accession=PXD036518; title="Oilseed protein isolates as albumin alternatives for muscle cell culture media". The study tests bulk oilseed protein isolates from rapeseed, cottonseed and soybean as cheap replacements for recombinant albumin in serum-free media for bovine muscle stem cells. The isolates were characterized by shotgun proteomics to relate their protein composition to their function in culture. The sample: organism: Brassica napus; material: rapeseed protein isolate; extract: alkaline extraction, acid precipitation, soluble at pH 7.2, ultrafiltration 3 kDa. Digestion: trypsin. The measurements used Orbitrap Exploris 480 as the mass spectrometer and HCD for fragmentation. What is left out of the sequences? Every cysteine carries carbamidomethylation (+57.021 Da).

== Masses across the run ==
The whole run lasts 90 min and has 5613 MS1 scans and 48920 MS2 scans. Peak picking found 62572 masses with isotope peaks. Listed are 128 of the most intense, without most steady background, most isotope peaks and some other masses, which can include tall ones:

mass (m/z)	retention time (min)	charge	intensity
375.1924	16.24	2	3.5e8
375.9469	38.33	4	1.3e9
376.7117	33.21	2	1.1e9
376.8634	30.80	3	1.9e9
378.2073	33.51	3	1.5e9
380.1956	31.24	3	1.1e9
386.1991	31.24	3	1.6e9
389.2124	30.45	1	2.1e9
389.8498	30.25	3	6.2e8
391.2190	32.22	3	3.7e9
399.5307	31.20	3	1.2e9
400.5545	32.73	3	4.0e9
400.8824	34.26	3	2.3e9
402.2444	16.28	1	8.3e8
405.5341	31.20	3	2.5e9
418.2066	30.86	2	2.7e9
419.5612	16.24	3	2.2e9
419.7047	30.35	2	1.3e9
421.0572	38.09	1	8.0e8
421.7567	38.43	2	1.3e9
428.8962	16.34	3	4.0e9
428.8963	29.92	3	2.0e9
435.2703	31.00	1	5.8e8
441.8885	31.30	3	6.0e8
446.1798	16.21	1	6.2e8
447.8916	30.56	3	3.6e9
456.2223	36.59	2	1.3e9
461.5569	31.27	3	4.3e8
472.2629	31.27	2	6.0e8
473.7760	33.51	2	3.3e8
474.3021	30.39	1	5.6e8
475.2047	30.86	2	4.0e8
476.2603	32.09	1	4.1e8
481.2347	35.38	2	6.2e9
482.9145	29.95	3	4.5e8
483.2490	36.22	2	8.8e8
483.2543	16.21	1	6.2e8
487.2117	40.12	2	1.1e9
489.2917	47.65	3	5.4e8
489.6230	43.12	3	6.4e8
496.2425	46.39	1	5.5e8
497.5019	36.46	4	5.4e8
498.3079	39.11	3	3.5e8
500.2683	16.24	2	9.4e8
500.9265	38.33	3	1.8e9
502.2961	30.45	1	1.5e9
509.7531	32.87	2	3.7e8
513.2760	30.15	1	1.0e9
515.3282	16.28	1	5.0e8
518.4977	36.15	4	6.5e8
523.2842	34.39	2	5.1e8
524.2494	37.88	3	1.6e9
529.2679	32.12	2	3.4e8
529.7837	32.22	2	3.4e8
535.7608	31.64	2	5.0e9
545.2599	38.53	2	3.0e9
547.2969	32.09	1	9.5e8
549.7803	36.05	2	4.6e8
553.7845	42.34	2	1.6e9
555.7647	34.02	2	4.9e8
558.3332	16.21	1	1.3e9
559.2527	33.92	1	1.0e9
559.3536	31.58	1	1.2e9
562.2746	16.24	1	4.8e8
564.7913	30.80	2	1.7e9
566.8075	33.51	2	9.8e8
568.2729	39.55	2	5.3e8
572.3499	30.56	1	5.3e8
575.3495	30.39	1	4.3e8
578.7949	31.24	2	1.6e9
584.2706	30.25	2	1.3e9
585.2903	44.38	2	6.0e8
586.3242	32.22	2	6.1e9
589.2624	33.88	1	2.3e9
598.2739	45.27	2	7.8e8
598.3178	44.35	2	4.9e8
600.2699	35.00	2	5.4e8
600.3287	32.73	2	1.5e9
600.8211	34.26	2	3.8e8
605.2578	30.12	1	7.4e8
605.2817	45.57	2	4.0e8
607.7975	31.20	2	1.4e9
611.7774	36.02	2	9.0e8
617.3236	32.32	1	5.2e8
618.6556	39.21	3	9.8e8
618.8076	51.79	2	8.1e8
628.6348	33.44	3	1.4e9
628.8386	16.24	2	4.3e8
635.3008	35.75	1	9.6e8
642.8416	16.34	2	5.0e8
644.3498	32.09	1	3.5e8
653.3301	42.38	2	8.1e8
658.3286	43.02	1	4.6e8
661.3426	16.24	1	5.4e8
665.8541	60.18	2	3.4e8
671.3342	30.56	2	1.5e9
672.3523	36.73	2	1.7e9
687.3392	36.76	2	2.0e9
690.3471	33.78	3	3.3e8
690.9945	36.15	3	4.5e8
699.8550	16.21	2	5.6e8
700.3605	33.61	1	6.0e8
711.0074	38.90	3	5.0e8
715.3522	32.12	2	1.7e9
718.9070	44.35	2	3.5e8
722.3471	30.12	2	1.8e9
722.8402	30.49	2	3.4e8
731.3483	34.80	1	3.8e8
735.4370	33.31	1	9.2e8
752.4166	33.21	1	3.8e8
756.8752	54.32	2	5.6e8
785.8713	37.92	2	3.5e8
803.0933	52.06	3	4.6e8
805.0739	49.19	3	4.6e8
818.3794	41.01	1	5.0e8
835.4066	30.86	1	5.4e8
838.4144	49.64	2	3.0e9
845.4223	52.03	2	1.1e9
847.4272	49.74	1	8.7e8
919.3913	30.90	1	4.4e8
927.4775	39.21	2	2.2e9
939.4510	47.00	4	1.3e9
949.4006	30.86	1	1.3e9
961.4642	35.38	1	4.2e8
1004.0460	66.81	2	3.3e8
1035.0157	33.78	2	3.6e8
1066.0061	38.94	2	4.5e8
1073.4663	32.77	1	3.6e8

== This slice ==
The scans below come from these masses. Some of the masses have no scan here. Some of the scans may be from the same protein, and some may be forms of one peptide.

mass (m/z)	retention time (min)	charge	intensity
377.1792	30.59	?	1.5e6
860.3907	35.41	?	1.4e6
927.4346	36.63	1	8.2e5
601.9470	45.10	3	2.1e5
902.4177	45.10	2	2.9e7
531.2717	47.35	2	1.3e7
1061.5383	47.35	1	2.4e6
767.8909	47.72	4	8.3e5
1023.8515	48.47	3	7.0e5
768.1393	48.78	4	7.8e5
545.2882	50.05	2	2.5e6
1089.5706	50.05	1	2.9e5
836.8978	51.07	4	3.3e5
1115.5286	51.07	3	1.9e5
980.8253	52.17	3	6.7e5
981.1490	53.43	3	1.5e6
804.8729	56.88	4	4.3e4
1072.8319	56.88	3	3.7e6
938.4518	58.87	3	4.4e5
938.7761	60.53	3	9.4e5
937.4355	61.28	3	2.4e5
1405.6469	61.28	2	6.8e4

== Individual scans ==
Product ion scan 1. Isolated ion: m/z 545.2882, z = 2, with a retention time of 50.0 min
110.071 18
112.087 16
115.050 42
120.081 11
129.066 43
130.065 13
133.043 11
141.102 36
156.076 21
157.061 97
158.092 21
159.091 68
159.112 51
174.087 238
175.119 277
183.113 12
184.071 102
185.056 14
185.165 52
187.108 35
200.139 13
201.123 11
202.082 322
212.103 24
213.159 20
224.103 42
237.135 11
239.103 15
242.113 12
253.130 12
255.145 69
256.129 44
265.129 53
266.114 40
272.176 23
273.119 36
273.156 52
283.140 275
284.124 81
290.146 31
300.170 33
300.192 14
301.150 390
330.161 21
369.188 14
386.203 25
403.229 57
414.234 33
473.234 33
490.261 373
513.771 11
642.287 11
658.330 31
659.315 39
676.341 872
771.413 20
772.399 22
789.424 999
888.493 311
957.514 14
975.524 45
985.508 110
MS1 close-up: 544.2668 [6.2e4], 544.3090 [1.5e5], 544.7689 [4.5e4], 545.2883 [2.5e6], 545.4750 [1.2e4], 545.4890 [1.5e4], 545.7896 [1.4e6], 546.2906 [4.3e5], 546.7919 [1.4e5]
Leading candidate: NSVLWSLDR - 99%
Source protein: a variant or close relative of hypothetical protein (BnaC03g61870D, A0A078HF78)
Fragment annotation: 112.087 (Imm-R-NH3) | 158.092 (y1-NH3) | 159.091 (Imm-W) | 159.112 (int SV-CO) | 174.087 (a2) | 175.119 (y1) | 183.113 (int SL-H2O) | 184.071 (b2-H2O) | 185.056 (b2-NH3) | 185.165 (int VL-CO) | 187.108 (int SV) | 201.123 (int SL) | 202.082 (b2) | 213.159 (int VL) | 272.176 (int LW-CO) | 273.119 (y2-NH3) | 273.156 (a3) | 283.140 (b3-H2O) | 284.124 (b3-NH3) | 290.146 (y2) | 300.170 (int LW) | 300.192 (int SVL) | 301.150 (b3) | 330.161 (y5-NH3++) | 386.203 (y3-NH3) | 403.229 (y3) | 414.234 (b4) | 473.234 (y4-NH3) | 490.261 (y4) | 658.330 (y5-H2O) | 659.315 (y5-NH3) | 676.341 (y5) | 771.413 (y6-H2O) | 772.399 (y6-NH3) | 789.424 (y6) | 888.493 (y7) | 957.514 (y8-H2O) | 975.524 (y8)

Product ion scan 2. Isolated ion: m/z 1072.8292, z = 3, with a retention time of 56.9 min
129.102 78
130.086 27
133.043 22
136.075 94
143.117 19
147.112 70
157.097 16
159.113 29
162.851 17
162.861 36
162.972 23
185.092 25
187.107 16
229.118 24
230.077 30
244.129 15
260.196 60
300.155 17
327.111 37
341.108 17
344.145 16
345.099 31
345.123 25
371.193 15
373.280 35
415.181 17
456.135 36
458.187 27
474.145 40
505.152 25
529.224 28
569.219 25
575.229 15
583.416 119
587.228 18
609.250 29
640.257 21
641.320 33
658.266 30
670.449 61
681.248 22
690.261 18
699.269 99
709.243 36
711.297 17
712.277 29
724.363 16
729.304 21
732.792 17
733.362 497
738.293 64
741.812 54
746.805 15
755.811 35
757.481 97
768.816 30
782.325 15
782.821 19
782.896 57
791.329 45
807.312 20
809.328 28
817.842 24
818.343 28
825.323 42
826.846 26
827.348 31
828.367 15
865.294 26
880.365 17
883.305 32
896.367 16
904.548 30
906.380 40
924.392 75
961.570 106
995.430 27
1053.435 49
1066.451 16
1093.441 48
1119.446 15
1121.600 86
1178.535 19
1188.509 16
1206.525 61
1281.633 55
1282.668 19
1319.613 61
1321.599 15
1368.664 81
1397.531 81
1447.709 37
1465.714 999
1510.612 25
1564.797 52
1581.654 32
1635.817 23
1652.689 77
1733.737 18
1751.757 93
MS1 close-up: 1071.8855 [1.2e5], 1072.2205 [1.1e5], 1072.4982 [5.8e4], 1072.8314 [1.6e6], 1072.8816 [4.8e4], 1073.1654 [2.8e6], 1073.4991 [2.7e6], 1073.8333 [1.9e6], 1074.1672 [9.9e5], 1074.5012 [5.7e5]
Leading candidate: YDKSDESVENDDLAAVPSCCGFSSPLLIK - 99%
Source protein: a variant or close relative of hypothetical protein (BnaC03g61870D, A0A078HF78)
Fragment annotation: 129.102 (y1-H2O) | 130.086 (y1-NH3) | 133.043 (Imm-C(cam)) | 136.075 (Imm-Y) | 147.112 (y1) | 157.097 (int PS-CO) | 159.113 (int SV-CO) | 185.092 (int PS) | 187.107 (int SV) | 229.118 (int VE) | 230.077 (int ND) | 244.129 (int DK) | 260.196 (y2) | 300.155 (int DLA) | 327.111 (int PSC-H2O) | 344.145 (int DDL) | 345.123 (int PSC) | 371.193 (int DLAA) | 373.280 (y3) | 415.181 (int DDLA) | 458.187 (int VEND) | 474.145 (int ENDD) | 505.152 (int PSCC) | 583.416 (y5) | 609.250 (b5) | 641.320 (y11++) | 670.449 (y6) | 690.261 (b12-H2O++) | 699.269 (b12++) | 709.243 (int PSCCGF) | 724.363 (y13-H2O++) | 733.362 (y13++) | 738.293 (b6) | 746.805 (b13-H2O++) | 755.811 (b13++) | 757.481 (y7) | 782.325 (b14-H2O++) | 782.821 (b14-NH3++) | 782.896 (y14++) | 791.329 (b14++) | 807.312 (b7-H2O) | 817.842 (b15-H2O++) | 818.343 (b15-H2O++ isotope) | 825.323 (b7) | 826.846 (b15++) | 827.348 (b15++ isotope) | 904.548 (y8) | 906.380 (b8-H2O) | 924.392 (b8) | 961.570 (y9) | 1053.435 (b9) | 1119.446 (b20-H2O++) | 1121.600 (y10) | 1281.633 (y11) | 1368.664 (y12) | 1397.531 (b12) | 1447.709 (y13-H2O) | 1465.714 (y13) | 1510.612 (b13) | 1581.654 (b14) | 1635.817 (y15) | 1652.689 (b15) | 1733.737 (b16-H2O) | 1751.757 (b16)

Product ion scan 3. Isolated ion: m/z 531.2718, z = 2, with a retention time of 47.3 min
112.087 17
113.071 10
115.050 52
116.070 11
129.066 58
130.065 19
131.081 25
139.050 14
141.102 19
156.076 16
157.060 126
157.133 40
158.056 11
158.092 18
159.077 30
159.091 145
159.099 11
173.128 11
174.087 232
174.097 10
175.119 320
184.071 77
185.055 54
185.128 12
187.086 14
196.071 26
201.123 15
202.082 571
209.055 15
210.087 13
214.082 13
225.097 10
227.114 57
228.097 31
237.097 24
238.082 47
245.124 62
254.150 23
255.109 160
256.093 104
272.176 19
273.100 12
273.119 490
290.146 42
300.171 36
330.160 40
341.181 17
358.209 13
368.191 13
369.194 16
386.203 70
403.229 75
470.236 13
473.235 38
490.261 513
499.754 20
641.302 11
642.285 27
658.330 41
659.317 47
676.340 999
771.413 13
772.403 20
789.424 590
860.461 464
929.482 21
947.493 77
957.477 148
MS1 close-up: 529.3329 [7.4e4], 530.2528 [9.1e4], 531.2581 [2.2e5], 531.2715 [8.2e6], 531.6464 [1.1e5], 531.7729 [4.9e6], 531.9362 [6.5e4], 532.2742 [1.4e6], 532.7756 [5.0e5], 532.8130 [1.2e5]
Leading candidate: NSALWSLDR - 99%
Source protein: a variant or close relative of hypothetical protein (BnaC03g61870D, A0A078HF78)
Fragment annotation: 112.087 (Imm-R-NH3) | 131.081 (int SA-CO) | 157.133 (int AL-CO) | 158.092 (y1-NH3) | 159.077 (int SA) | 159.091 (Imm-W) | 173.128 (int SL-CO) | 174.087 (a2) | 175.119 (y1) | 184.071 (b2-H2O) | 185.055 (b2-NH3) | 185.128 (int AL) | 201.123 (int SL) | 202.082 (b2) | 245.124 (a3) | 255.109 (b3-H2O) | 256.093 (b3-NH3) | 272.176 (int LW-CO) | 273.119 (b3) | 290.146 (y2) | 300.171 (int LW) | 330.160 (y5-NH3++) | 358.209 (a4) | 368.191 (b4-H2O) | 386.203 (b4) | 403.229 (y3) | 473.235 (y4-NH3) | 490.261 (y4) | 641.302 (b6-H2O) | 642.285 (b6-NH3) | 658.330 (y5-H2O) | 659.317 (b6) | 676.340 (y5) | 771.413 (y6-H2O) | 772.403 (b7) | 789.424 (y6) | 860.461 (y7) | 929.482 (y8-H2O) | 947.493 (y8)

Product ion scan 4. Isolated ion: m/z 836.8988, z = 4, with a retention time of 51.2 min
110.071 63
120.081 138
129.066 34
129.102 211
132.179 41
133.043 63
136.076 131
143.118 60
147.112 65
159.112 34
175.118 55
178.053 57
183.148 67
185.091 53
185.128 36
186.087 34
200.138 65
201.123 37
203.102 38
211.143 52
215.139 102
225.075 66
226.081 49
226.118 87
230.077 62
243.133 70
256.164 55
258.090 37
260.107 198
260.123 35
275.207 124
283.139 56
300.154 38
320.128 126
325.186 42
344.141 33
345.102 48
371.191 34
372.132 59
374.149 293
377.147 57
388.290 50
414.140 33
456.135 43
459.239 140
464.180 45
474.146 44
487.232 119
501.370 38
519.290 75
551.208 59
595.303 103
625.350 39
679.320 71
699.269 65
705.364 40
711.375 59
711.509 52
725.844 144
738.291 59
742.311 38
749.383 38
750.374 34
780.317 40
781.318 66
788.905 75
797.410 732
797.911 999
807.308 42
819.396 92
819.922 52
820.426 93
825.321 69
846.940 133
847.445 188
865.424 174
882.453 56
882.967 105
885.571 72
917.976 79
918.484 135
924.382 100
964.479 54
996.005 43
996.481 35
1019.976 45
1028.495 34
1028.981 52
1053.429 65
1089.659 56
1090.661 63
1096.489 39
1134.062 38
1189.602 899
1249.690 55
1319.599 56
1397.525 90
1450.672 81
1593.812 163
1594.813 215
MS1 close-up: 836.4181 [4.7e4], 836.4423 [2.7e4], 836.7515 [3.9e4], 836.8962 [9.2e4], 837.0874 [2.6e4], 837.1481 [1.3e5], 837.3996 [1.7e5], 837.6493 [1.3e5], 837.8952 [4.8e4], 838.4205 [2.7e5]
Compared with scan 2, the neutral mass is about 128.10 Da heavier. The peaks in common include that scan's b6, b7, b8, b9, b12, b12++ and y1. Shifted by that mass: that scan's y2 to 388.290 (y3 here), y3 to 501.370 (y4 here), y5 to 711.509 (y6 here), y7 to 885.571 (y8 here), y9 to 1089.659 (y10 here).
Leading candidate: YDKSDESVENDDLAAVPSCCGFSSPLLIKK - 99%
Source protein: a variant or close relative of hypothetical protein (BnaC03g61870D, A0A078HF78)
Fragment annotation: 120.081 (Imm-F) | 129.102 (y1-H2O) | 133.043 (Imm-C(cam)) | 136.076 (Imm-Y) | 147.112 (y1) | 256.164 (int LAA) | 275.207 (y2) | 300.154 (int DLA) | 344.141 (int DDL) | 345.102 (int NDD) | 371.191 (int DLAA) | 388.290 (y3) | 474.146 (int ENDD) | 501.370 (y4) | 625.350 (y11++) | 699.269 (b12++) | 705.364 (y12++) | 711.509 (y6) | 738.291 (b6) | 797.410 (y14++) | 797.911 (y14++ isotope) | 807.308 (b7-H2O) | 825.321 (b7) | 846.940 (y15++) | 847.445 (y15++ isotope) | 882.453 (y16++) | 885.571 (y8) | 917.976 (y17++) | 918.484 (y17++ isotope) | 924.382 (b8) | 1053.429 (b9) | 1089.659 (y10) | 1090.661 (y10 isotope) | 1249.690 (y11) | 1397.525 (b12) | 1593.812 (y14) | 1594.813 (y14 isotope)

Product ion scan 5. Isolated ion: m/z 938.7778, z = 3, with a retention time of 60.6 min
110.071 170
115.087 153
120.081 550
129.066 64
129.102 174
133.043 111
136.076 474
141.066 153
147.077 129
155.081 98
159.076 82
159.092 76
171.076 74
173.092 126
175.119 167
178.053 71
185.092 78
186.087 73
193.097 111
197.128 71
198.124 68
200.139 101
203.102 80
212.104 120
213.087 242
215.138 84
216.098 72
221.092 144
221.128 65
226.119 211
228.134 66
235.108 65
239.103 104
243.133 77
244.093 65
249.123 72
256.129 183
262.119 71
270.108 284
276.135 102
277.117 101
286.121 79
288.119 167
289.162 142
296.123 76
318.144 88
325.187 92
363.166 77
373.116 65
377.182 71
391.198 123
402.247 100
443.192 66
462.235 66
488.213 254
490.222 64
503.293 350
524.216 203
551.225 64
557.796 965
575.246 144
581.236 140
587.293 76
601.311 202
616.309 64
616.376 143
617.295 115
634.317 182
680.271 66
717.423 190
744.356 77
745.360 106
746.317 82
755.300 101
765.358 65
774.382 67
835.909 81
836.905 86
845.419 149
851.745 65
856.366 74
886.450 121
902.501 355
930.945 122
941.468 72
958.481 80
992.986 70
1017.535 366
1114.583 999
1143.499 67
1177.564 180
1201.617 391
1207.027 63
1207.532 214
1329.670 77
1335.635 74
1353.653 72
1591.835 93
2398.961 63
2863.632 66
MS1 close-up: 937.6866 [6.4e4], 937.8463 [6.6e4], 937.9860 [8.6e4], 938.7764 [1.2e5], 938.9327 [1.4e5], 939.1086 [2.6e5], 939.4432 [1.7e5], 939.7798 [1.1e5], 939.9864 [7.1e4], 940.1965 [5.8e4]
Leading candidate: ATTFNVFESQ[Deamidated]PDFQSPN[Deamidated]GQTITINR - 35%; alternatively ATTFNVFESQPDFQ[Deamidated]SPN[Deamidated]GQTITINR - 30%; alternatively ATTFNVFESQPDFQSPN[Deamidated]GQTITINR with an M+1 precursor - 10%
Source protein: a variant or close relative of hypothetical protein (BnaC03g61870D, A0A078HF78), if the peptide is right
Fragment annotation for the first candidate: 120.081 (Imm-F) | 155.081 (b2-H2O) | 173.092 (b2) | 175.119 (y1) | 185.092 (int SP) | 186.087 (int GQ) | 197.128 (int TI-H2O) | 200.139 (int IN-CO) | 203.102 (int TT) | 213.087 (int PD) | 215.138 (int TI) | 216.098 (int QS) | 221.128 (int TF-CO) | 228.134 (int IN) | 249.123 (int TF) | 256.129 (b3-H2O) | 262.119 (int FN) | 270.108 (int PN[Deamidated]G) | 276.135 (int FQ) | 277.117 (int FE) | 289.162 (y2) | 363.166 (int TFN) | 402.247 (y3) | 462.235 (int TFNV) | 488.213 (int PDFQ) | 503.293 (y4) | 557.796 (y10++) | 575.246 (int PDFQS) | 601.311 (y11++) | 616.309 (b6-H2O) | 616.376 (y5) | 617.295 (b6-NH3) | 634.317 (b6) | 717.423 (y6) | 835.909 (y15-H2O++) | 902.501 (y8) | 1017.535 (y9) | 1114.583 (y10) | 1201.617 (y11) | 1329.670 (y12)

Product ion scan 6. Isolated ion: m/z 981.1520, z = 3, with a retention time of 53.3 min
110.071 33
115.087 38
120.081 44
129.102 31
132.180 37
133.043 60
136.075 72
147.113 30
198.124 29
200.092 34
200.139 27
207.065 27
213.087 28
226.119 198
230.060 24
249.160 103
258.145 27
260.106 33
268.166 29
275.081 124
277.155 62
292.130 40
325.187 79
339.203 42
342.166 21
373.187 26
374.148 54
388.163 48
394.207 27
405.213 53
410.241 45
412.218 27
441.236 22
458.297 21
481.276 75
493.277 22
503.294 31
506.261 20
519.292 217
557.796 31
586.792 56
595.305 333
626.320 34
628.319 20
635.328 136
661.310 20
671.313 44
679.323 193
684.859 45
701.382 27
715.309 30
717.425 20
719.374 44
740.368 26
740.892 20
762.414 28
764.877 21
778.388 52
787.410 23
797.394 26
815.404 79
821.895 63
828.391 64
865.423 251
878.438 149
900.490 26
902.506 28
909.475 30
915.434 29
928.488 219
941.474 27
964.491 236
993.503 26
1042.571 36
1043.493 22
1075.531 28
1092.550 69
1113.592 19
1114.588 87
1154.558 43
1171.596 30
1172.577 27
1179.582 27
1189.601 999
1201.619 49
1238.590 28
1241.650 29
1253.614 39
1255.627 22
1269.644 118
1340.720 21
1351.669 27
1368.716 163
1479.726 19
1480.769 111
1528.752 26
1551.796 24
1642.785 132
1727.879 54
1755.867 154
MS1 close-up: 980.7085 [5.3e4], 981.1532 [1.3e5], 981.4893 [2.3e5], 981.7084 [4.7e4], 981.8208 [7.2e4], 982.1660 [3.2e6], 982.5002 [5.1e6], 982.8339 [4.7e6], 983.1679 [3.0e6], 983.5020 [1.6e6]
Leading candidate: KATTFNVFESQPDFQSPN[Deamidated]GQTITINR - 80%
Source protein: a variant or close relative of hypothetical protein (BnaC03g61870D, A0A078HF78), if the peptide is right
Fragment annotation: 120.081 (Imm-F) | 200.139 (b2) | 503.294 (y4) | 557.796 (y10++) | 717.425 (y6) | 762.414 (b7) | 902.506 (y8) | 909.475 (b8) | 1114.588 (y10) | 1201.619 (y11) | 1253.614 (b11)

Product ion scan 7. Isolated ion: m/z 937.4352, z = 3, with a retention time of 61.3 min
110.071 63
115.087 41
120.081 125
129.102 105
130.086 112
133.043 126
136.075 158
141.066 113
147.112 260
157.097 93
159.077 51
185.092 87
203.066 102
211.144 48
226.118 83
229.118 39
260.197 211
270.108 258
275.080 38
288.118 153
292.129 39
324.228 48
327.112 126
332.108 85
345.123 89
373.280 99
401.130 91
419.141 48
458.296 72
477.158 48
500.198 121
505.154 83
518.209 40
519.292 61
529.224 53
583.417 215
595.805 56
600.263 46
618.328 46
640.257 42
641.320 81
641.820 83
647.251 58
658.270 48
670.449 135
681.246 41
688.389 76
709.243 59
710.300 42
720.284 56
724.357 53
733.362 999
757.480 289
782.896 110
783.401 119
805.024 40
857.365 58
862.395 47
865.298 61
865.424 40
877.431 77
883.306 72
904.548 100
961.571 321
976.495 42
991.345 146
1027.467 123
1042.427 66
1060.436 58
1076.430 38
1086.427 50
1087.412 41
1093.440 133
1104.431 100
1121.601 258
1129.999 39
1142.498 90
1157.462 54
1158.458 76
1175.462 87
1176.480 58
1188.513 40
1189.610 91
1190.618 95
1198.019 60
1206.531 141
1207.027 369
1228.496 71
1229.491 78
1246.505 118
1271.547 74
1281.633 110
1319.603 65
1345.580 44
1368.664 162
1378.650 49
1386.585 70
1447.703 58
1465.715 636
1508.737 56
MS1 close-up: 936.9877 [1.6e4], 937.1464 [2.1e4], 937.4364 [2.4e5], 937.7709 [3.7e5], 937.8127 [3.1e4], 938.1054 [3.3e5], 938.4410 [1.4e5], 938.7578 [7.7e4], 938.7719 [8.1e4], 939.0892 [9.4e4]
Against scan 2, this peptide measures about 406.18 Da lighter. Recurring here: that scan's y9, y10, y11, y11++, y12, y13, y13++ and y14++. Shifted by that mass: scan 2's b5 to 203.066 (b2 here), b6 to 332.108 (b3 here), b7 to 419.141 (b4 here), b8 to 518.209 (b5 here), b9 to 647.251 (b6 here).
Leading candidate: SDESVENDDLAAVPSCCGFSSPLLIK - 99%
Source protein: a variant or close relative of hypothetical protein (BnaC03g61870D, A0A078HF78)
Fragment annotation: 120.081 (Imm-F) | 129.102 (y1-H2O) | 130.086 (y1-NH3) | 133.043 (Imm-C(cam)) | 147.112 (y1) | 157.097 (int PS-CO) | 185.092 (int PS) | 203.066 (b2) | 211.144 (int PL) | 229.118 (int VE) | 260.197 (y2) | 292.129 (int GFS) | 324.228 (int PLL) | 327.112 (int PSC-H2O) | 332.108 (b3) | 345.123 (int PSC) | 373.280 (y3) | 401.130 (b4-H2O) | 419.141 (b4) | 500.198 (b5-H2O) | 505.154 (int PSCC) | 518.209 (b5) | 583.417 (y5) | 641.320 (y11++) | 641.820 (y11++ isotope) | 647.251 (b6) | 670.449 (y6) | 709.243 (int PSCCGF) | 724.357 (y13-H2O++) | 733.362 (y13++) | 757.480 (y7) | 782.896 (y14++) | 783.401 (y14++ isotope) | 904.548 (y8) | 961.571 (y9) | 991.345 (b9) | 1076.430 (a10) | 1086.427 (b10-H2O) | 1087.412 (b10-NH3) | 1104.431 (b10) | 1121.601 (y10) | 1157.462 (b11-H2O) | 1158.458 (b11-H2O isotope) | 1175.462 (b11) | 1228.496 (b12-H2O) | 1229.491 (b12-H2O isotope) | 1246.505 (b12) | 1281.633 (y11) | 1345.580 (b13) | 1368.664 (y12) | 1447.703 (y13-H2O) | 1465.715 (y13)
Likely co-fragmented peptide: GTEIPGTGEYDKFFEDGIFSCVGCK/3 at m/z 938.42, with 159.077 (b2) | 288.118 (b3) | 710.300 (y6) | 857.365 (y7) | 1027.467 (y9) | 1142.498 (y10)

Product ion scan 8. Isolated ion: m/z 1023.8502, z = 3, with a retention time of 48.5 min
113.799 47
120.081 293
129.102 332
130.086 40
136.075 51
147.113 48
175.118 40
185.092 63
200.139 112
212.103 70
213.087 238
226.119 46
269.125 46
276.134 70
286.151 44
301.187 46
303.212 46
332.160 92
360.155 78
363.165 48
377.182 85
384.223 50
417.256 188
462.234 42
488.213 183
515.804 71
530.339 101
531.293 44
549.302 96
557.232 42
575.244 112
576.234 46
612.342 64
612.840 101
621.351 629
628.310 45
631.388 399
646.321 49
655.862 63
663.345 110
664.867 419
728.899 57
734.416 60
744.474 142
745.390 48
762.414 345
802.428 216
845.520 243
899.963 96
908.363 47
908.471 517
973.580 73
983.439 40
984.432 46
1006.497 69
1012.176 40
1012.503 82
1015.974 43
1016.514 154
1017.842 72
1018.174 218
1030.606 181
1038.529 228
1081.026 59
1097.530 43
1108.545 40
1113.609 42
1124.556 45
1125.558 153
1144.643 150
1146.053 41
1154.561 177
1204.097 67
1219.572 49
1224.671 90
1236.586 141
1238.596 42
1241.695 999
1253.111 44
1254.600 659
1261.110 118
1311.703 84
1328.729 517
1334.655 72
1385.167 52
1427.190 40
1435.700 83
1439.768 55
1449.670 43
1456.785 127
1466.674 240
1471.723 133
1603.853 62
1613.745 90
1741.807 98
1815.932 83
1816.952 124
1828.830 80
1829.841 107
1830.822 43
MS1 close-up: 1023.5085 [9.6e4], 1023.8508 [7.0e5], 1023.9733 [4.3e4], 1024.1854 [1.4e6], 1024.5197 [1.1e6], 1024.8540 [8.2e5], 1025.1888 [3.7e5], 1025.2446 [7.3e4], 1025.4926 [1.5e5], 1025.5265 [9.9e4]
Leading candidate: KATTFNVFESEPDFQSPNGQTITINRK - 99%
Source protein: a variant or close relative of hypothetical protein (BnaC03g61870D, A0A078HF78)
Fragment annotation: 120.081 (Imm-F) | 129.102 (y1-H2O) | 130.086 (y1-NH3) | 147.113 (y1) | 185.092 (int SP) | 200.139 (b2) | 212.103 (int PN) | 213.087 (int PD) | 269.125 (int PNG) | 276.134 (int FQ) | 301.187 (b3) | 303.212 (y2) | 360.155 (int PDF) | 363.165 (int TFN) | 384.223 (b4-H2O) | 417.256 (y3) | 462.234 (int TFNV) | 488.213 (int PDFQ) | 515.804 (y9++) | 530.339 (y4) | 531.293 (b5-H2O) | 549.302 (b5) | 575.244 (int PDFQS) | 612.342 (y11-H2O++) | 612.840 (y11-NH3++) | 621.351 (y11++) | 631.388 (y5) | 646.321 (b6-NH3) | 655.862 (y12-H2O++) | 663.345 (b6) | 664.867 (y12++) | 728.899 (y13++) | 734.416 (a7) | 744.474 (y6) | 745.390 (b7-NH3) | 762.414 (b7) | 802.428 (y14++) | 845.520 (y7) | 899.963 (y16-NH3++) | 908.471 (y16++) | 973.580 (y8) | 1016.514 (y18++) | 1017.842 (prec-H2O+++) | 1018.174 (prec-NH3+++) | 1030.606 (y9) | 1038.529 (b9) | 1081.026 (y19++) | 1125.558 (b10) | 1144.643 (y10) | 1146.053 (y20-NH3++) | 1154.561 (y20++) | 1204.097 (y21++) | 1224.671 (y11-NH3) | 1236.586 (b11-H2O) | 1241.695 (y11) | 1254.600 (b11) | 1261.110 (y22++) | 1311.703 (y12-NH3) | 1328.729 (y12) | 1334.655 (y23++) | 1385.167 (y24++) | 1427.190 (y25-NH3++) | 1435.700 (y25++) | 1439.768 (y13-NH3) | 1456.785 (y13) | 1466.674 (b13) | 1603.853 (y14) | 1613.745 (b14) | 1741.807 (b15) | 1815.932 (y16) | 1828.830 (b16) | 1829.841 (b16 isotope)

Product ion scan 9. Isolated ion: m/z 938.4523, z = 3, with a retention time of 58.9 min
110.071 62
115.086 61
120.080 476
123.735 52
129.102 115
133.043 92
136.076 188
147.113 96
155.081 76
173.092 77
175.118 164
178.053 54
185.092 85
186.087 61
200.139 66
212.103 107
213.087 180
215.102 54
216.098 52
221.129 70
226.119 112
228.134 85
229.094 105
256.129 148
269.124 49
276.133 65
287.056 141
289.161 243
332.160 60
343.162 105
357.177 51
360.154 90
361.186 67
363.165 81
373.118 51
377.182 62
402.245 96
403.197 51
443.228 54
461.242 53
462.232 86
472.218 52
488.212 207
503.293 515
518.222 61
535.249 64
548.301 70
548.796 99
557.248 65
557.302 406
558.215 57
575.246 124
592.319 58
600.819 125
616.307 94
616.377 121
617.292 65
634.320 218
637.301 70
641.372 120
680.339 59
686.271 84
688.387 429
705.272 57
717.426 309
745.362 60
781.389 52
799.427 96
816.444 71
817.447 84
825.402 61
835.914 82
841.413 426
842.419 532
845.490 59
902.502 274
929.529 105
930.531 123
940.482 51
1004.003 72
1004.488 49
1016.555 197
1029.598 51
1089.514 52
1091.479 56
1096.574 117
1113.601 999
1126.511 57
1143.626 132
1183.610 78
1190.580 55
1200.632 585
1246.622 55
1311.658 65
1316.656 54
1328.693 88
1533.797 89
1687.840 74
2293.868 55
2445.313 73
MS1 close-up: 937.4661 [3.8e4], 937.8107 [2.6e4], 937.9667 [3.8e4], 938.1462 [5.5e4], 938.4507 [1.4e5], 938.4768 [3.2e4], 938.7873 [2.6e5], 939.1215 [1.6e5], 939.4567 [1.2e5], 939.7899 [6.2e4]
Leading candidate: ATTFNVFESEPDFQSPNGQTITINR - 99%
Source protein: a variant or close relative of hypothetical protein (BnaC03g61870D, A0A078HF78)
Fragment annotation: 120.080 (Imm-F) | 155.081 (b2-H2O) | 173.092 (b2) | 175.118 (y1) | 185.092 (int SP) | 186.087 (int GQ) | 200.139 (int IN-CO) | 212.103 (int PN) | 213.087 (int PD) | 216.098 (int QS) | 228.134 (int IN) | 256.129 (b3-H2O) | 269.124 (int PNG) | 276.133 (int FQ) | 289.161 (y2) | 360.154 (int PDF) | 361.186 (int FNV) | 363.165 (int TFN) | 402.245 (y3) | 403.197 (b4-H2O) | 462.232 (int TFNV) | 488.212 (int PDFQ) | 503.293 (y4) | 518.222 (b5-NH3) | 535.249 (b5) | 548.301 (y10-H2O++) | 548.796 (y10-NH3++) | 557.302 (y10++) | 575.246 (int PDFQS) | 600.819 (y11++) | 616.307 (b6-H2O) | 616.377 (y5) | 617.292 (b6-NH3) | 634.320 (b6) | 717.426 (y6) | 781.389 (b7) | 835.914 (y15-NH3++) | 845.490 (y7) | 902.502 (y8) | 1016.555 (y9) | 1096.574 (y10-NH3) | 1113.601 (y10) | 1126.511 (b10) | 1183.610 (y11-NH3) | 1200.632 (y11) | 1311.658 (y12-NH3) | 1328.693 (y12) | 1687.840 (y15)

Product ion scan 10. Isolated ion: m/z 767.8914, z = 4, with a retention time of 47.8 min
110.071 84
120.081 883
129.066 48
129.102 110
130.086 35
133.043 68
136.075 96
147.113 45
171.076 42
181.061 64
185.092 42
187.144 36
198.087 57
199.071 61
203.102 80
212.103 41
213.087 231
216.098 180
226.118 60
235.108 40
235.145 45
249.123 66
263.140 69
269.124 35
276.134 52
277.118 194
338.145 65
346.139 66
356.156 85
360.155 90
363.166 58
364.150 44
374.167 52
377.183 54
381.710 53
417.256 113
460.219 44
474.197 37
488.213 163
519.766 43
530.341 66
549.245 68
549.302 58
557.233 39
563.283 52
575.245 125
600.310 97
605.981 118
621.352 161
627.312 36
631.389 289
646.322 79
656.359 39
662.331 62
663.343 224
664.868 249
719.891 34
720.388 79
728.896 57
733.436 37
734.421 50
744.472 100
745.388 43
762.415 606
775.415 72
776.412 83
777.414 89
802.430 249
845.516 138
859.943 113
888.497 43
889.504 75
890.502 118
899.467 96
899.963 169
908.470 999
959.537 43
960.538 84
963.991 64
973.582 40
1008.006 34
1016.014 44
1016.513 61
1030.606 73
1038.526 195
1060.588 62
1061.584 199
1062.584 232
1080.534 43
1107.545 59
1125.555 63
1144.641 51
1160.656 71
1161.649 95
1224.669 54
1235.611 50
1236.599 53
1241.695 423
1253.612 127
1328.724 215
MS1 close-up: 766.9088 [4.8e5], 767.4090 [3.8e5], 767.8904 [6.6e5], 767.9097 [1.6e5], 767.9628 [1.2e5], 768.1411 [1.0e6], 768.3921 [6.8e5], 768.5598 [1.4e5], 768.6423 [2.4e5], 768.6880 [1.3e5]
Leading candidate: KATTFNVFESQPDFQSPNGQTITINRK - 99%
Source protein: a variant or close relative of hypothetical protein (BnaC03g61870D, A0A078HF78)
Fragment annotation: 120.081 (Imm-F) | 129.102 (y1-H2O) | 130.086 (y1-NH3) | 147.113 (y1) | 185.092 (int SP) | 198.087 (int SQ-H2O) | 203.102 (int TT) | 212.103 (int PN) | 213.087 (int PD) | 216.098 (int SQ) | 226.118 (int QP) | 249.123 (int TF) | 269.124 (int PNG) | 276.134 (int FQ) | 277.118 (int FE) | 346.139 (int FES-H2O) | 356.156 (int SPNG) | 360.155 (int PDF) | 363.166 (int TFN) | 364.150 (int FES) | 381.710 (b7++) | 417.256 (y3) | 460.219 (int FQSP) | 488.213 (int QPDF) | 519.766 (b9++) | 530.341 (y4) | 549.302 (b5) | 563.283 (b10++) | 575.245 (int PDFQS) | 605.981 (y16+++) | 621.352 (y11++) | 627.312 (b11++) | 631.389 (y5) | 646.322 (b6-NH3) | 656.359 (y12-NH3++) | 663.343 (b6) | 664.868 (y12++) | 719.891 (y13-H2O++) | 720.388 (y13-NH3++) | 728.896 (y13++) | 734.421 (a7) | 744.472 (y6) | 745.388 (b7-NH3) | 762.415 (b7) | 802.430 (y14++) | 845.516 (y7) | 859.943 (y15++) | 899.467 (y16-H2O++) | 899.963 (y16-NH3++) | 908.470 (y16++) | 963.991 (y17-NH3++) | 973.582 (y8) | 1016.014 (y18++) | 1016.513 (y18++ isotope) | 1030.606 (y9) | 1038.526 (b9) | 1080.534 (y19++) | 1107.545 (b10-H2O) | 1125.555 (b10) | 1144.641 (y10) | 1224.669 (y11-NH3) | 1235.611 (b11-H2O) | 1236.599 (b11-NH3) | 1241.695 (y11) | 1253.612 (b11) | 1328.724 (y12)

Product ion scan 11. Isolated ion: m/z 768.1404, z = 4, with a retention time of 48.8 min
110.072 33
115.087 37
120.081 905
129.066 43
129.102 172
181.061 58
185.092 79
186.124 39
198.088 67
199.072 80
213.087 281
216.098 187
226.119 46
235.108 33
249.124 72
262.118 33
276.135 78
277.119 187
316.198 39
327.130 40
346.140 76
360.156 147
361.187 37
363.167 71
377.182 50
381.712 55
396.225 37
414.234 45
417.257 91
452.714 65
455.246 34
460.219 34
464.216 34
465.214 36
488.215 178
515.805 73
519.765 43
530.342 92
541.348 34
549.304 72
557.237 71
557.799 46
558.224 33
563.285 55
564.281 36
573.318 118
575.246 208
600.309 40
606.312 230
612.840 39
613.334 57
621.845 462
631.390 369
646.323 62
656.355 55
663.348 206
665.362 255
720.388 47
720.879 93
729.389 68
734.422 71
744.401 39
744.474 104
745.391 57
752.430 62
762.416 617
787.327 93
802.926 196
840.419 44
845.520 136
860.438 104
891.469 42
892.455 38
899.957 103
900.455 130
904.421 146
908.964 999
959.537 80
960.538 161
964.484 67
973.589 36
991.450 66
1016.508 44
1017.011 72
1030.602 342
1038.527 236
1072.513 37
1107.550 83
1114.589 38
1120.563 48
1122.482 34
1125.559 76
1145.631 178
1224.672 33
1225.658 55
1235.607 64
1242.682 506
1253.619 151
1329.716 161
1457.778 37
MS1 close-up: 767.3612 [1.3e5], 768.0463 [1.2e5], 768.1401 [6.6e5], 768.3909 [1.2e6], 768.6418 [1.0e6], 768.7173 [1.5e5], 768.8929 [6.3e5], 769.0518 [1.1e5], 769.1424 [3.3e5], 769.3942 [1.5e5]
Leading candidate: KATTFNVFESQPDFQSPNGQTITINRK with an M+1 precursor - 45%; alternatively KATTFNVFESEPDFQSPNGQTITINRK - 40%
More than one sequence is compatible with the scan.
Source protein: a variant or close relative of hypothetical protein (BnaC03g61870D, A0A078HF78), if the peptide is right
Fragment annotation for the first candidate: 120.081 (Imm-F) | 129.102 (y1-H2O) | 316.198 (y5++) | 360.156 (int PDF) | 361.187 (int FNV) | 363.167 (int TFN) | 381.712 (b7++) | 417.257 (y3) | 455.246 (b8++) | 460.219 (int FQSP) | 464.216 (int TTFN) | 488.215 (int QPDF) | 515.805 (y9++) | 519.765 (b9++) | 530.342 (y4) | 549.304 (b5) | 563.285 (b10++) | 575.246 (int PDFQS) | 612.840 (y11-NH3++) | 631.390 (y5) | 646.323 (b6-NH3) | 656.355 (y12-NH3++) | 663.348 (b6) | 720.388 (y13-NH3++) | 734.422 (a7) | 744.401 (b7-H2O) | 744.474 (y6) | 745.391 (b7-NH3) | 762.416 (b7) | 845.520 (y7) | 891.469 (b8-H2O) | 892.455 (b8-NH3) | 899.957 (y16-NH3++) | 900.455 (y16-NH3++ isotope) | 973.589 (y8) | 1030.602 (y9) | 1038.527 (b9) | 1107.550 (b10-H2O) | 1125.559 (b10) | 1224.672 (y11-NH3) | 1235.607 (b11-H2O) | 1253.619 (b11)

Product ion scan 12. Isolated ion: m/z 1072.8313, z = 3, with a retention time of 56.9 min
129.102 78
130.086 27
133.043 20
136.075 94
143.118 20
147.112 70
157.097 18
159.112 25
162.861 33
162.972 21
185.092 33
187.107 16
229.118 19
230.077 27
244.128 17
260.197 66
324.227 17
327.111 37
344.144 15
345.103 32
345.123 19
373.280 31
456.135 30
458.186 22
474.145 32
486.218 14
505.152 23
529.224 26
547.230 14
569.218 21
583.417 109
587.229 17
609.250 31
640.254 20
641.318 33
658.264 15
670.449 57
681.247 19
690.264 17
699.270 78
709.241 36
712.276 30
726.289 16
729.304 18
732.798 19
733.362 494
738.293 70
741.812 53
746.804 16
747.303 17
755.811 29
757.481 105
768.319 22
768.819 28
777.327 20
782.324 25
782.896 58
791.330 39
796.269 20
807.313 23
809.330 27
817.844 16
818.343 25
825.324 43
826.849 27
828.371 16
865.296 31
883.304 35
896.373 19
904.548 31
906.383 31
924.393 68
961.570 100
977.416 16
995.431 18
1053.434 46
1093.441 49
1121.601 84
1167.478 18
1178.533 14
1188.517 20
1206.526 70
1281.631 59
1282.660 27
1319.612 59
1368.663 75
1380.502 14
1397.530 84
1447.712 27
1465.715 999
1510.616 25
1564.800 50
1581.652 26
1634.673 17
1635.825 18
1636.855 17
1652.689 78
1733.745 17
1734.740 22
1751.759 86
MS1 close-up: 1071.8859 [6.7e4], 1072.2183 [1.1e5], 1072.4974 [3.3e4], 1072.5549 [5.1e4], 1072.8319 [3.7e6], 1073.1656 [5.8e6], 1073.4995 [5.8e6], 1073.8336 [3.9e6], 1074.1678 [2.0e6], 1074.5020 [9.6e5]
The same precursor as scan 2 and at about the same time. Recurring here: scan 2's y10, y11, y11++, y12, y13, y13++, y14++ and y15.
Leading candidate: YDKSDESVENDDLAAVPSCCGFSSPLLIK - 99%
Source protein: a variant or close relative of hypothetical protein (BnaC03g61870D, A0A078HF78)
Fragment annotation: 129.102 (y1-H2O) | 130.086 (y1-NH3) | 133.043 (Imm-C(cam)) | 136.075 (Imm-Y) | 147.112 (y1) | 157.097 (int PS-CO) | 159.112 (int SV-CO) | 185.092 (int PS) | 187.107 (int SV) | 229.118 (int VE) | 230.077 (int ND) | 244.128 (int DK) | 260.197 (y2) | 324.227 (int PLL) | 327.111 (int PSC-H2O) | 344.144 (int DDL) | 345.103 (int NDD) | 345.123 (int PSC) | 373.280 (y3) | 458.186 (int VEND) | 474.145 (int ENDD) | 505.152 (int PSCC) | 583.417 (y5) | 609.250 (b5) | 641.318 (y11++) | 670.449 (y6) | 690.264 (b12-H2O++) | 699.270 (b12++) | 709.241 (int PSCCGF) | 733.362 (y13++) | 738.293 (b6) | 746.804 (b13-H2O++) | 747.303 (b13-NH3++) | 755.811 (b13++) | 757.481 (y7) | 782.324 (b14-H2O++) | 782.896 (y14++) | 791.330 (b14++) | 807.313 (b7-H2O) | 817.844 (b15-H2O++) | 818.343 (b15-NH3++) | 825.324 (b7) | 826.849 (b15++) | 904.548 (y8) | 906.383 (b8-H2O) | 924.393 (b8) | 961.570 (y9) | 1053.434 (b9) | 1121.601 (y10) | 1167.478 (b10) | 1281.631 (y11) | 1368.663 (y12) | 1380.502 (b12-NH3) | 1397.530 (b12) | 1447.712 (y13-H2O) | 1465.715 (y13) | 1510.616 (b13) | 1581.652 (b14) | 1634.673 (b15-H2O) | 1635.825 (y15) | 1652.689 (b15) | 1733.745 (b16-H2O) | 1734.740 (b16-NH3) | 1751.759 (b16)

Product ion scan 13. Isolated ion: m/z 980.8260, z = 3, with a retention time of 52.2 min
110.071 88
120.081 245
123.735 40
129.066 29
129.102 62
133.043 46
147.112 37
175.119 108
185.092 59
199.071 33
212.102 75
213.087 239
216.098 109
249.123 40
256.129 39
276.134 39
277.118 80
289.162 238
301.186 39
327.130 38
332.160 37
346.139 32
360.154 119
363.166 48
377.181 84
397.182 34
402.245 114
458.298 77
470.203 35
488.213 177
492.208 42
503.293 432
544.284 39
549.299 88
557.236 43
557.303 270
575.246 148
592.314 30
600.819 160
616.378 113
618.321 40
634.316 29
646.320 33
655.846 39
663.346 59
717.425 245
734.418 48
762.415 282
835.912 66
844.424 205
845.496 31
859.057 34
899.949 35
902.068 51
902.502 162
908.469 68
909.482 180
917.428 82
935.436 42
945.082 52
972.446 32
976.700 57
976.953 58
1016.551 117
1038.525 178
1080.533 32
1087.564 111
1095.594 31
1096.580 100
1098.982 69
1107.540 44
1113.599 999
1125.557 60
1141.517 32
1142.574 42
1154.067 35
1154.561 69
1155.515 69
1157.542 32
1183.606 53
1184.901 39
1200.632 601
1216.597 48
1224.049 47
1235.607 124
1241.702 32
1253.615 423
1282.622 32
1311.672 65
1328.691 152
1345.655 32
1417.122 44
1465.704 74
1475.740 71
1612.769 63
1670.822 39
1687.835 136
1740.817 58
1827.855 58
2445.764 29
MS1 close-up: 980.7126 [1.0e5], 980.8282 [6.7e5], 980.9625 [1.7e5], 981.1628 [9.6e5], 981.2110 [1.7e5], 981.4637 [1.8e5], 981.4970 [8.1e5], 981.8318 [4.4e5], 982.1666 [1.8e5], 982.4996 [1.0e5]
Against scan 10, this peptide measures about 128.08 Da lighter. Recurring here: that scan's b5, b6, b7, b9, b10 and b11. Moved by the same mass, divided by the ion's charge: that scan's y6 to 616.378 (y5 here), y7 to 717.425 (y6 here), y10 to 1016.551 (y9 here), y11 to 1113.599 (y10 here), y11++ to 557.303 (y10++ here).
Leading candidate: KATTFNVFESQPDFQSPNGQTITINR - 99%
Source protein: a variant or close relative of hypothetical protein (BnaC03g61870D, A0A078HF78)
Fragment annotation: 120.081 (Imm-F) | 175.119 (y1) | 185.092 (int SP) | 212.102 (int PN) | 213.087 (int PD) | 216.098 (int SQ) | 249.123 (int TF) | 276.134 (int FQ) | 277.118 (int FE) | 289.162 (y2) | 301.186 (b3) | 360.154 (int PDF) | 363.166 (int TFN) | 397.182 (int PNGQ) | 402.245 (y3) | 488.213 (int QPDF) | 492.208 (int FESQ) | 503.293 (y4) | 549.299 (b5) | 557.303 (y10++) | 575.246 (int PDFQS) | 600.819 (y11++) | 616.378 (y5) | 646.320 (b6-NH3) | 655.846 (y12-H2O++) | 663.346 (b6) | 717.425 (y6) | 734.418 (a7) | 762.415 (b7) | 835.912 (y15-NH3++) | 844.424 (y15++) | 902.502 (y8) | 909.482 (b8) | 1016.551 (y9) | 1038.525 (b9) | 1095.594 (y10-H2O) | 1096.580 (y10-NH3) | 1107.540 (b10-H2O) | 1113.599 (y10) | 1125.557 (b10) | 1183.606 (y11-NH3) | 1200.632 (y11) | 1235.607 (b11-H2O) | 1253.615 (b11) | 1311.672 (y12-NH3) | 1328.691 (y12) | 1465.704 (b13) | 1612.769 (b14) | 1670.822 (y15-NH3) | 1687.835 (y15) | 1740.817 (b15) | 1827.855 (b16)

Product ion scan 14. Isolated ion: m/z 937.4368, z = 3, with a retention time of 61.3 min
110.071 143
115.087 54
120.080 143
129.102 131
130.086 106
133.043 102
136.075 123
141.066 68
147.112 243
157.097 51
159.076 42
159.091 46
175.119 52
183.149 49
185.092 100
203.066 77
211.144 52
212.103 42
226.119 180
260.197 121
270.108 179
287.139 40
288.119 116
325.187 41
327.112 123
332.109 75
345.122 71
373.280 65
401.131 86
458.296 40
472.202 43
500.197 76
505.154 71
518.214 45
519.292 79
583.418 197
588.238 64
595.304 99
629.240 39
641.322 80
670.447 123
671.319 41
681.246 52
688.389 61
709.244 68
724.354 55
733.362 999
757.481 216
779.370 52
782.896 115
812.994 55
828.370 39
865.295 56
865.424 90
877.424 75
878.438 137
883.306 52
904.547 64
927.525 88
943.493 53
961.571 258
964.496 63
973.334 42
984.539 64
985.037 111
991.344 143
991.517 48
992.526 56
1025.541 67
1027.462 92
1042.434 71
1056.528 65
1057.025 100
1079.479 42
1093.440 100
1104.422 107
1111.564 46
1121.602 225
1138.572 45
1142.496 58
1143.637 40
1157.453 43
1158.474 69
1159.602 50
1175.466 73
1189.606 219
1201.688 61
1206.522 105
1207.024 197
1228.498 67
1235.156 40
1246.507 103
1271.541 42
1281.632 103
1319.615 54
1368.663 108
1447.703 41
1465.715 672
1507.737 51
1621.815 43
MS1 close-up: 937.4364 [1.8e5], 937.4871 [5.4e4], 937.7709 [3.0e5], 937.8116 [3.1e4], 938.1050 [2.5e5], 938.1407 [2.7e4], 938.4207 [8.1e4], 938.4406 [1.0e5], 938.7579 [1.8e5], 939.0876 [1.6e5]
Same precursor as scan 7 and at about the same time. Shared peaks include scan 7's y9, y10, y11, y11++, y12, y13, y13++ and y14++.
Leading candidate: SDESVENDDLAAVPSCCGFSSPLLIK - 99%
Source protein: a variant or close relative of hypothetical protein (BnaC03g61870D, A0A078HF78)
Fragment annotation: 120.080 (Imm-F) | 129.102 (y1-H2O) | 130.086 (y1-NH3) | 133.043 (Imm-C(cam)) | 147.112 (y1) | 157.097 (int PS-CO) | 183.149 (int PL-CO) | 185.092 (int PS) | 203.066 (b2) | 211.144 (int PL) | 260.197 (y2) | 327.112 (int PSC-H2O) | 332.109 (b3) | 345.122 (int PSC) | 373.280 (y3) | 401.131 (b4-H2O) | 500.197 (b5-H2O) | 505.154 (int PSCC) | 518.214 (b5) | 583.418 (y5) | 629.240 (b6-H2O) | 641.322 (y11++) | 670.447 (y6) | 709.244 (int PSCCGF) | 724.354 (y13-H2O++) | 733.362 (y13++) | 757.481 (y7) | 782.896 (y14++) | 904.547 (y8) | 961.571 (y9) | 973.334 (b9-H2O) | 991.344 (b9) | 1104.422 (b10) | 1121.602 (y10) | 1157.453 (b11-H2O) | 1175.466 (b11) | 1228.498 (b12-H2O) | 1246.507 (b12) | 1281.632 (y11) | 1368.663 (y12) | 1447.703 (y13-H2O) | 1465.715 (y13)
Likely co-fragmented peptide: GTEIPGTGEYDKFFEDGIFSCVGCK/3 at m/z 938.42, with 159.076 (b2) | 288.119 (b3) | 1027.462 (y9) | 1142.496 (y10) | 1271.541 (y11)

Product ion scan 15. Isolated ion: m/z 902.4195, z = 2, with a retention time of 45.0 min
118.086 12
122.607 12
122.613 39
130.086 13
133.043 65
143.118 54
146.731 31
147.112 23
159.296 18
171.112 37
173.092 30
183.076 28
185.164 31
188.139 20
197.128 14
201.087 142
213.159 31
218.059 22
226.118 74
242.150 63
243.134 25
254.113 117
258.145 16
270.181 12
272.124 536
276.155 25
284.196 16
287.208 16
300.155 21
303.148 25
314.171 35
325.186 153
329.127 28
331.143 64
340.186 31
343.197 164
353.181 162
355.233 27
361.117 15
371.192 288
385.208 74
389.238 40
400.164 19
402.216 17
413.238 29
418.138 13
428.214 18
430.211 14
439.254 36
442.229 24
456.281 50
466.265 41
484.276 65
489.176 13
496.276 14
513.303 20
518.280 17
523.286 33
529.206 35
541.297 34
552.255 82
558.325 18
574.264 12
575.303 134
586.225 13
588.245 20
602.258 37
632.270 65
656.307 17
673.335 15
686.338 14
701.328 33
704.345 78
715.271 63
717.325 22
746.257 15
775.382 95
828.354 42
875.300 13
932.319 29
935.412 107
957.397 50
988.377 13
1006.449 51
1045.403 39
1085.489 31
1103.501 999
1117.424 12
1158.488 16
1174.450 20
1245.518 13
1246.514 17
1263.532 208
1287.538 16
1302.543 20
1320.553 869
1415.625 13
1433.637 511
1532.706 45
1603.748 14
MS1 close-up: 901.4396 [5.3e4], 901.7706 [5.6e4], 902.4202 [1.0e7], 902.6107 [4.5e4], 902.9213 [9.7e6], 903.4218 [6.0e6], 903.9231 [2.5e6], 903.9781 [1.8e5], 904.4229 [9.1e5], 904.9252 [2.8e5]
Leading candidate: EAAVLGCPACAEGELEK - 99%
Source protein: a variant or close relative of hypothetical protein (BnaC03g61870D, A0A078HF78)
Fragment annotation: 130.086 (y1-NH3) | 133.043 (Imm-C(cam)) | 143.118 (int AV-CO) | 147.112 (y1) | 171.112 (int AV) | 173.092 (a2) | 183.076 (b2-H2O) | 185.164 (int VL-CO) | 201.087 (b2) | 213.159 (int VL) | 218.059 (int GC) | 242.150 (int AAV) | 243.134 (int EL) | 254.113 (b3-H2O) | 258.145 (y2-H2O) | 270.181 (int VLG) | 272.124 (b3) | 276.155 (y2) | 284.196 (int AVL) | 300.155 (int GEL) | 329.127 (int CPA) | 331.143 (int LGC) | 343.197 (a4) | 353.181 (b4-H2O) | 355.233 (int AAVL) | 361.117 (int CAE) | 371.192 (b4) | 389.238 (y3) | 400.164 (int PACA) | 418.138 (int CAEG) | 430.211 (int VLGC) | 456.281 (a5) | 466.265 (b5-H2O) | 484.276 (b5) | 513.303 (a6) | 518.280 (y4) | 523.286 (b6-H2O) | 529.206 (int PACAE) | 541.297 (b6) | 552.255 (y10++) | 575.303 (y5) | 586.225 (int PACAEG) | 632.270 (y11++) | 673.335 (a7) | 686.338 (y6-H2O) | 701.328 (b7) | 704.345 (y6) | 717.325 (y13++) | 775.382 (y7) | 935.412 (y8) | 1006.449 (y9) | 1085.489 (y10-H2O) | 1103.501 (y10) | 1245.518 (y11-H2O) | 1246.514 (y11-NH3) | 1263.532 (y11) | 1302.543 (y12-H2O) | 1320.553 (y12) | 1415.625 (y13-H2O) | 1433.637 (y13) | 1532.706 (y14) | 1603.748 (y15)

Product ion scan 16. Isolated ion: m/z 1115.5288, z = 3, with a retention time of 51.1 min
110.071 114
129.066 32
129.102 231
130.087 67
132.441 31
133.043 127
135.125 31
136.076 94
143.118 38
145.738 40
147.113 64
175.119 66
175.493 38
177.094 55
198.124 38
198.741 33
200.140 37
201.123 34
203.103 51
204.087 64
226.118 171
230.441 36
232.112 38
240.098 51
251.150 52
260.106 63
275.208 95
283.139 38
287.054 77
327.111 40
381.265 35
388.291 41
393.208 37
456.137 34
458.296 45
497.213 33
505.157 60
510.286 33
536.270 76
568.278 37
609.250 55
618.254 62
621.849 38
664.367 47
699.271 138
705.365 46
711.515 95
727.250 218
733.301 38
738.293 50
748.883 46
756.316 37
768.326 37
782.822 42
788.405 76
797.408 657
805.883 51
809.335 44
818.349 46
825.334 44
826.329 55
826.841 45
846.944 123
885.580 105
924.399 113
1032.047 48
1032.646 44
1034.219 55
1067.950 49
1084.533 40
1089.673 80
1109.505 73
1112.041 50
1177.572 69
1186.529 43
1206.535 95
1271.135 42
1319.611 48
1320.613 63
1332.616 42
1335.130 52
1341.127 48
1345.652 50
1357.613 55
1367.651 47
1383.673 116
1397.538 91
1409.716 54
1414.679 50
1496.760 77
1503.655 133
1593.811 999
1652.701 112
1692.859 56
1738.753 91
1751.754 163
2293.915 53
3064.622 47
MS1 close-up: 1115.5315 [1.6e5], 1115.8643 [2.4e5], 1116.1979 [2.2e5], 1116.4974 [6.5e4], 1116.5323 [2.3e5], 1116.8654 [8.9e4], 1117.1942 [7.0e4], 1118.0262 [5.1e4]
Same neutral mass as scan 4, at another charge and at about the same time. Shared peaks include scan 4's y3, y6, y8, y10, y12++, y14, y14++ and y15++.
Leading candidate: YDKSDESVENDDLAAVPSCCGFSSPLLIKK - 99%
Source protein: a variant or close relative of hypothetical protein (BnaC03g61870D, A0A078HF78)
Fragment annotation: 129.102 (y1-H2O) | 130.087 (y1-NH3) | 133.043 (Imm-C(cam)) | 136.076 (Imm-Y) | 147.113 (y1) | 275.208 (y2) | 388.291 (y3) | 609.250 (b5) | 699.271 (b12++) | 705.365 (y12++) | 711.515 (y6) | 738.293 (b6) | 748.883 (y13++) | 782.822 (b14-NH3++) | 788.405 (y14-H2O++) | 797.408 (y14++) | 818.349 (b15-NH3++) | 825.334 (b7) | 826.841 (b15++) | 846.944 (y15++) | 885.580 (y8) | 924.399 (b8) | 1032.047 (y19++) | 1032.646 (y9) | 1089.673 (y10) | 1109.505 (prec-H2O+++) | 1397.538 (b12) | 1409.716 (y12) | 1496.760 (y13) | 1593.811 (y14) | 1652.701 (b15) | 1692.859 (y15) | 1751.754 (b16)

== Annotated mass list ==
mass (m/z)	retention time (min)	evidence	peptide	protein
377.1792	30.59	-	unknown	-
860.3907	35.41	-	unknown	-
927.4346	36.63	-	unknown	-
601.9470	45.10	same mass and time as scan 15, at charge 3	EAAVLGCPACAEGELEK	a variant or close relative of hypothetical protein (A0A078HF78)
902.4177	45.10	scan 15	EAAVLGCPACAEGELEK	a variant or close relative of hypothetical protein (A0A078HF78)
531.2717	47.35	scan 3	NSALWSLDR	a variant or close relative of hypothetical protein (A0A078HF78)
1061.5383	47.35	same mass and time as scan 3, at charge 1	NSALWSLDR	a variant or close relative of hypothetical protein (A0A078HF78)
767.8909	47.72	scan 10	KATTFNVFESQPDFQSPNGQTITINRK	a variant or close relative of hypothetical protein (A0A078HF78)
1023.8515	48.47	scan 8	KATTFNVFESEPDFQSPNGQTITINRK	a variant or close relative of hypothetical protein (A0A078HF78)
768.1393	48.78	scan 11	KATTFNVFESQPDFQSPNGQTITINRK with an M+1 precursor (only a guess)	a variant or close relative of hypothetical protein (A0A078HF78), if the peptide is right
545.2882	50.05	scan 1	NSVLWSLDR	a variant or close relative of hypothetical protein (A0A078HF78)
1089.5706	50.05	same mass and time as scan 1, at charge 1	NSVLWSLDR	a variant or close relative of hypothetical protein (A0A078HF78)
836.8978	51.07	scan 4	YDKSDESVENDDLAAVPSCCGFSSPLLIKK	a variant or close relative of hypothetical protein (A0A078HF78)
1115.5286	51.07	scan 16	YDKSDESVENDDLAAVPSCCGFSSPLLIKK	a variant or close relative of hypothetical protein (A0A078HF78)
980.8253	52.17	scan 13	KATTFNVFESQPDFQSPNGQTITINR	a variant or close relative of hypothetical protein (A0A078HF78)
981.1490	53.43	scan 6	KATTFNVFESQPDFQSPN[Deamidated]GQTITINR (uncertain)	a variant or close relative of hypothetical protein (A0A078HF78), if the peptide is right
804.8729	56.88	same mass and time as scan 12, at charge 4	YDKSDESVENDDLAAVPSCCGFSSPLLIK	a variant or close relative of hypothetical protein (A0A078HF78)
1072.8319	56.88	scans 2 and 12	YDKSDESVENDDLAAVPSCCGFSSPLLIK	a variant or close relative of hypothetical protein (A0A078HF78)
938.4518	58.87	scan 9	ATTFNVFESEPDFQSPNGQTITINR	a variant or close relative of hypothetical protein (A0A078HF78)
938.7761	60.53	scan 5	ATTFNVFESQ[Deamidated]PDFQSPN[Deamidated]GQTITINR (only a guess)	a variant or close relative of hypothetical protein (A0A078HF78), if the peptide is right
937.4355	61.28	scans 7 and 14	SDESVENDDLAAVPSCCGFSSPLLIK	a variant or close relative of hypothetical protein (A0A078HF78)
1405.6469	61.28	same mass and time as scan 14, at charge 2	SDESVENDDLAAVPSCCGFSSPLLIK	a variant or close relative of hypothetical protein (A0A078HF78)

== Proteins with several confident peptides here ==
- Scans 1, 2, 3, 4, 7, 8, 9, 10, 12, 13, 14, 15 and 16: 10 peptides of hypothetical protein (BnaC03g61870D, A0A078HF78) or of its close relatives. Scans 5, 6 and 11 may belong here too.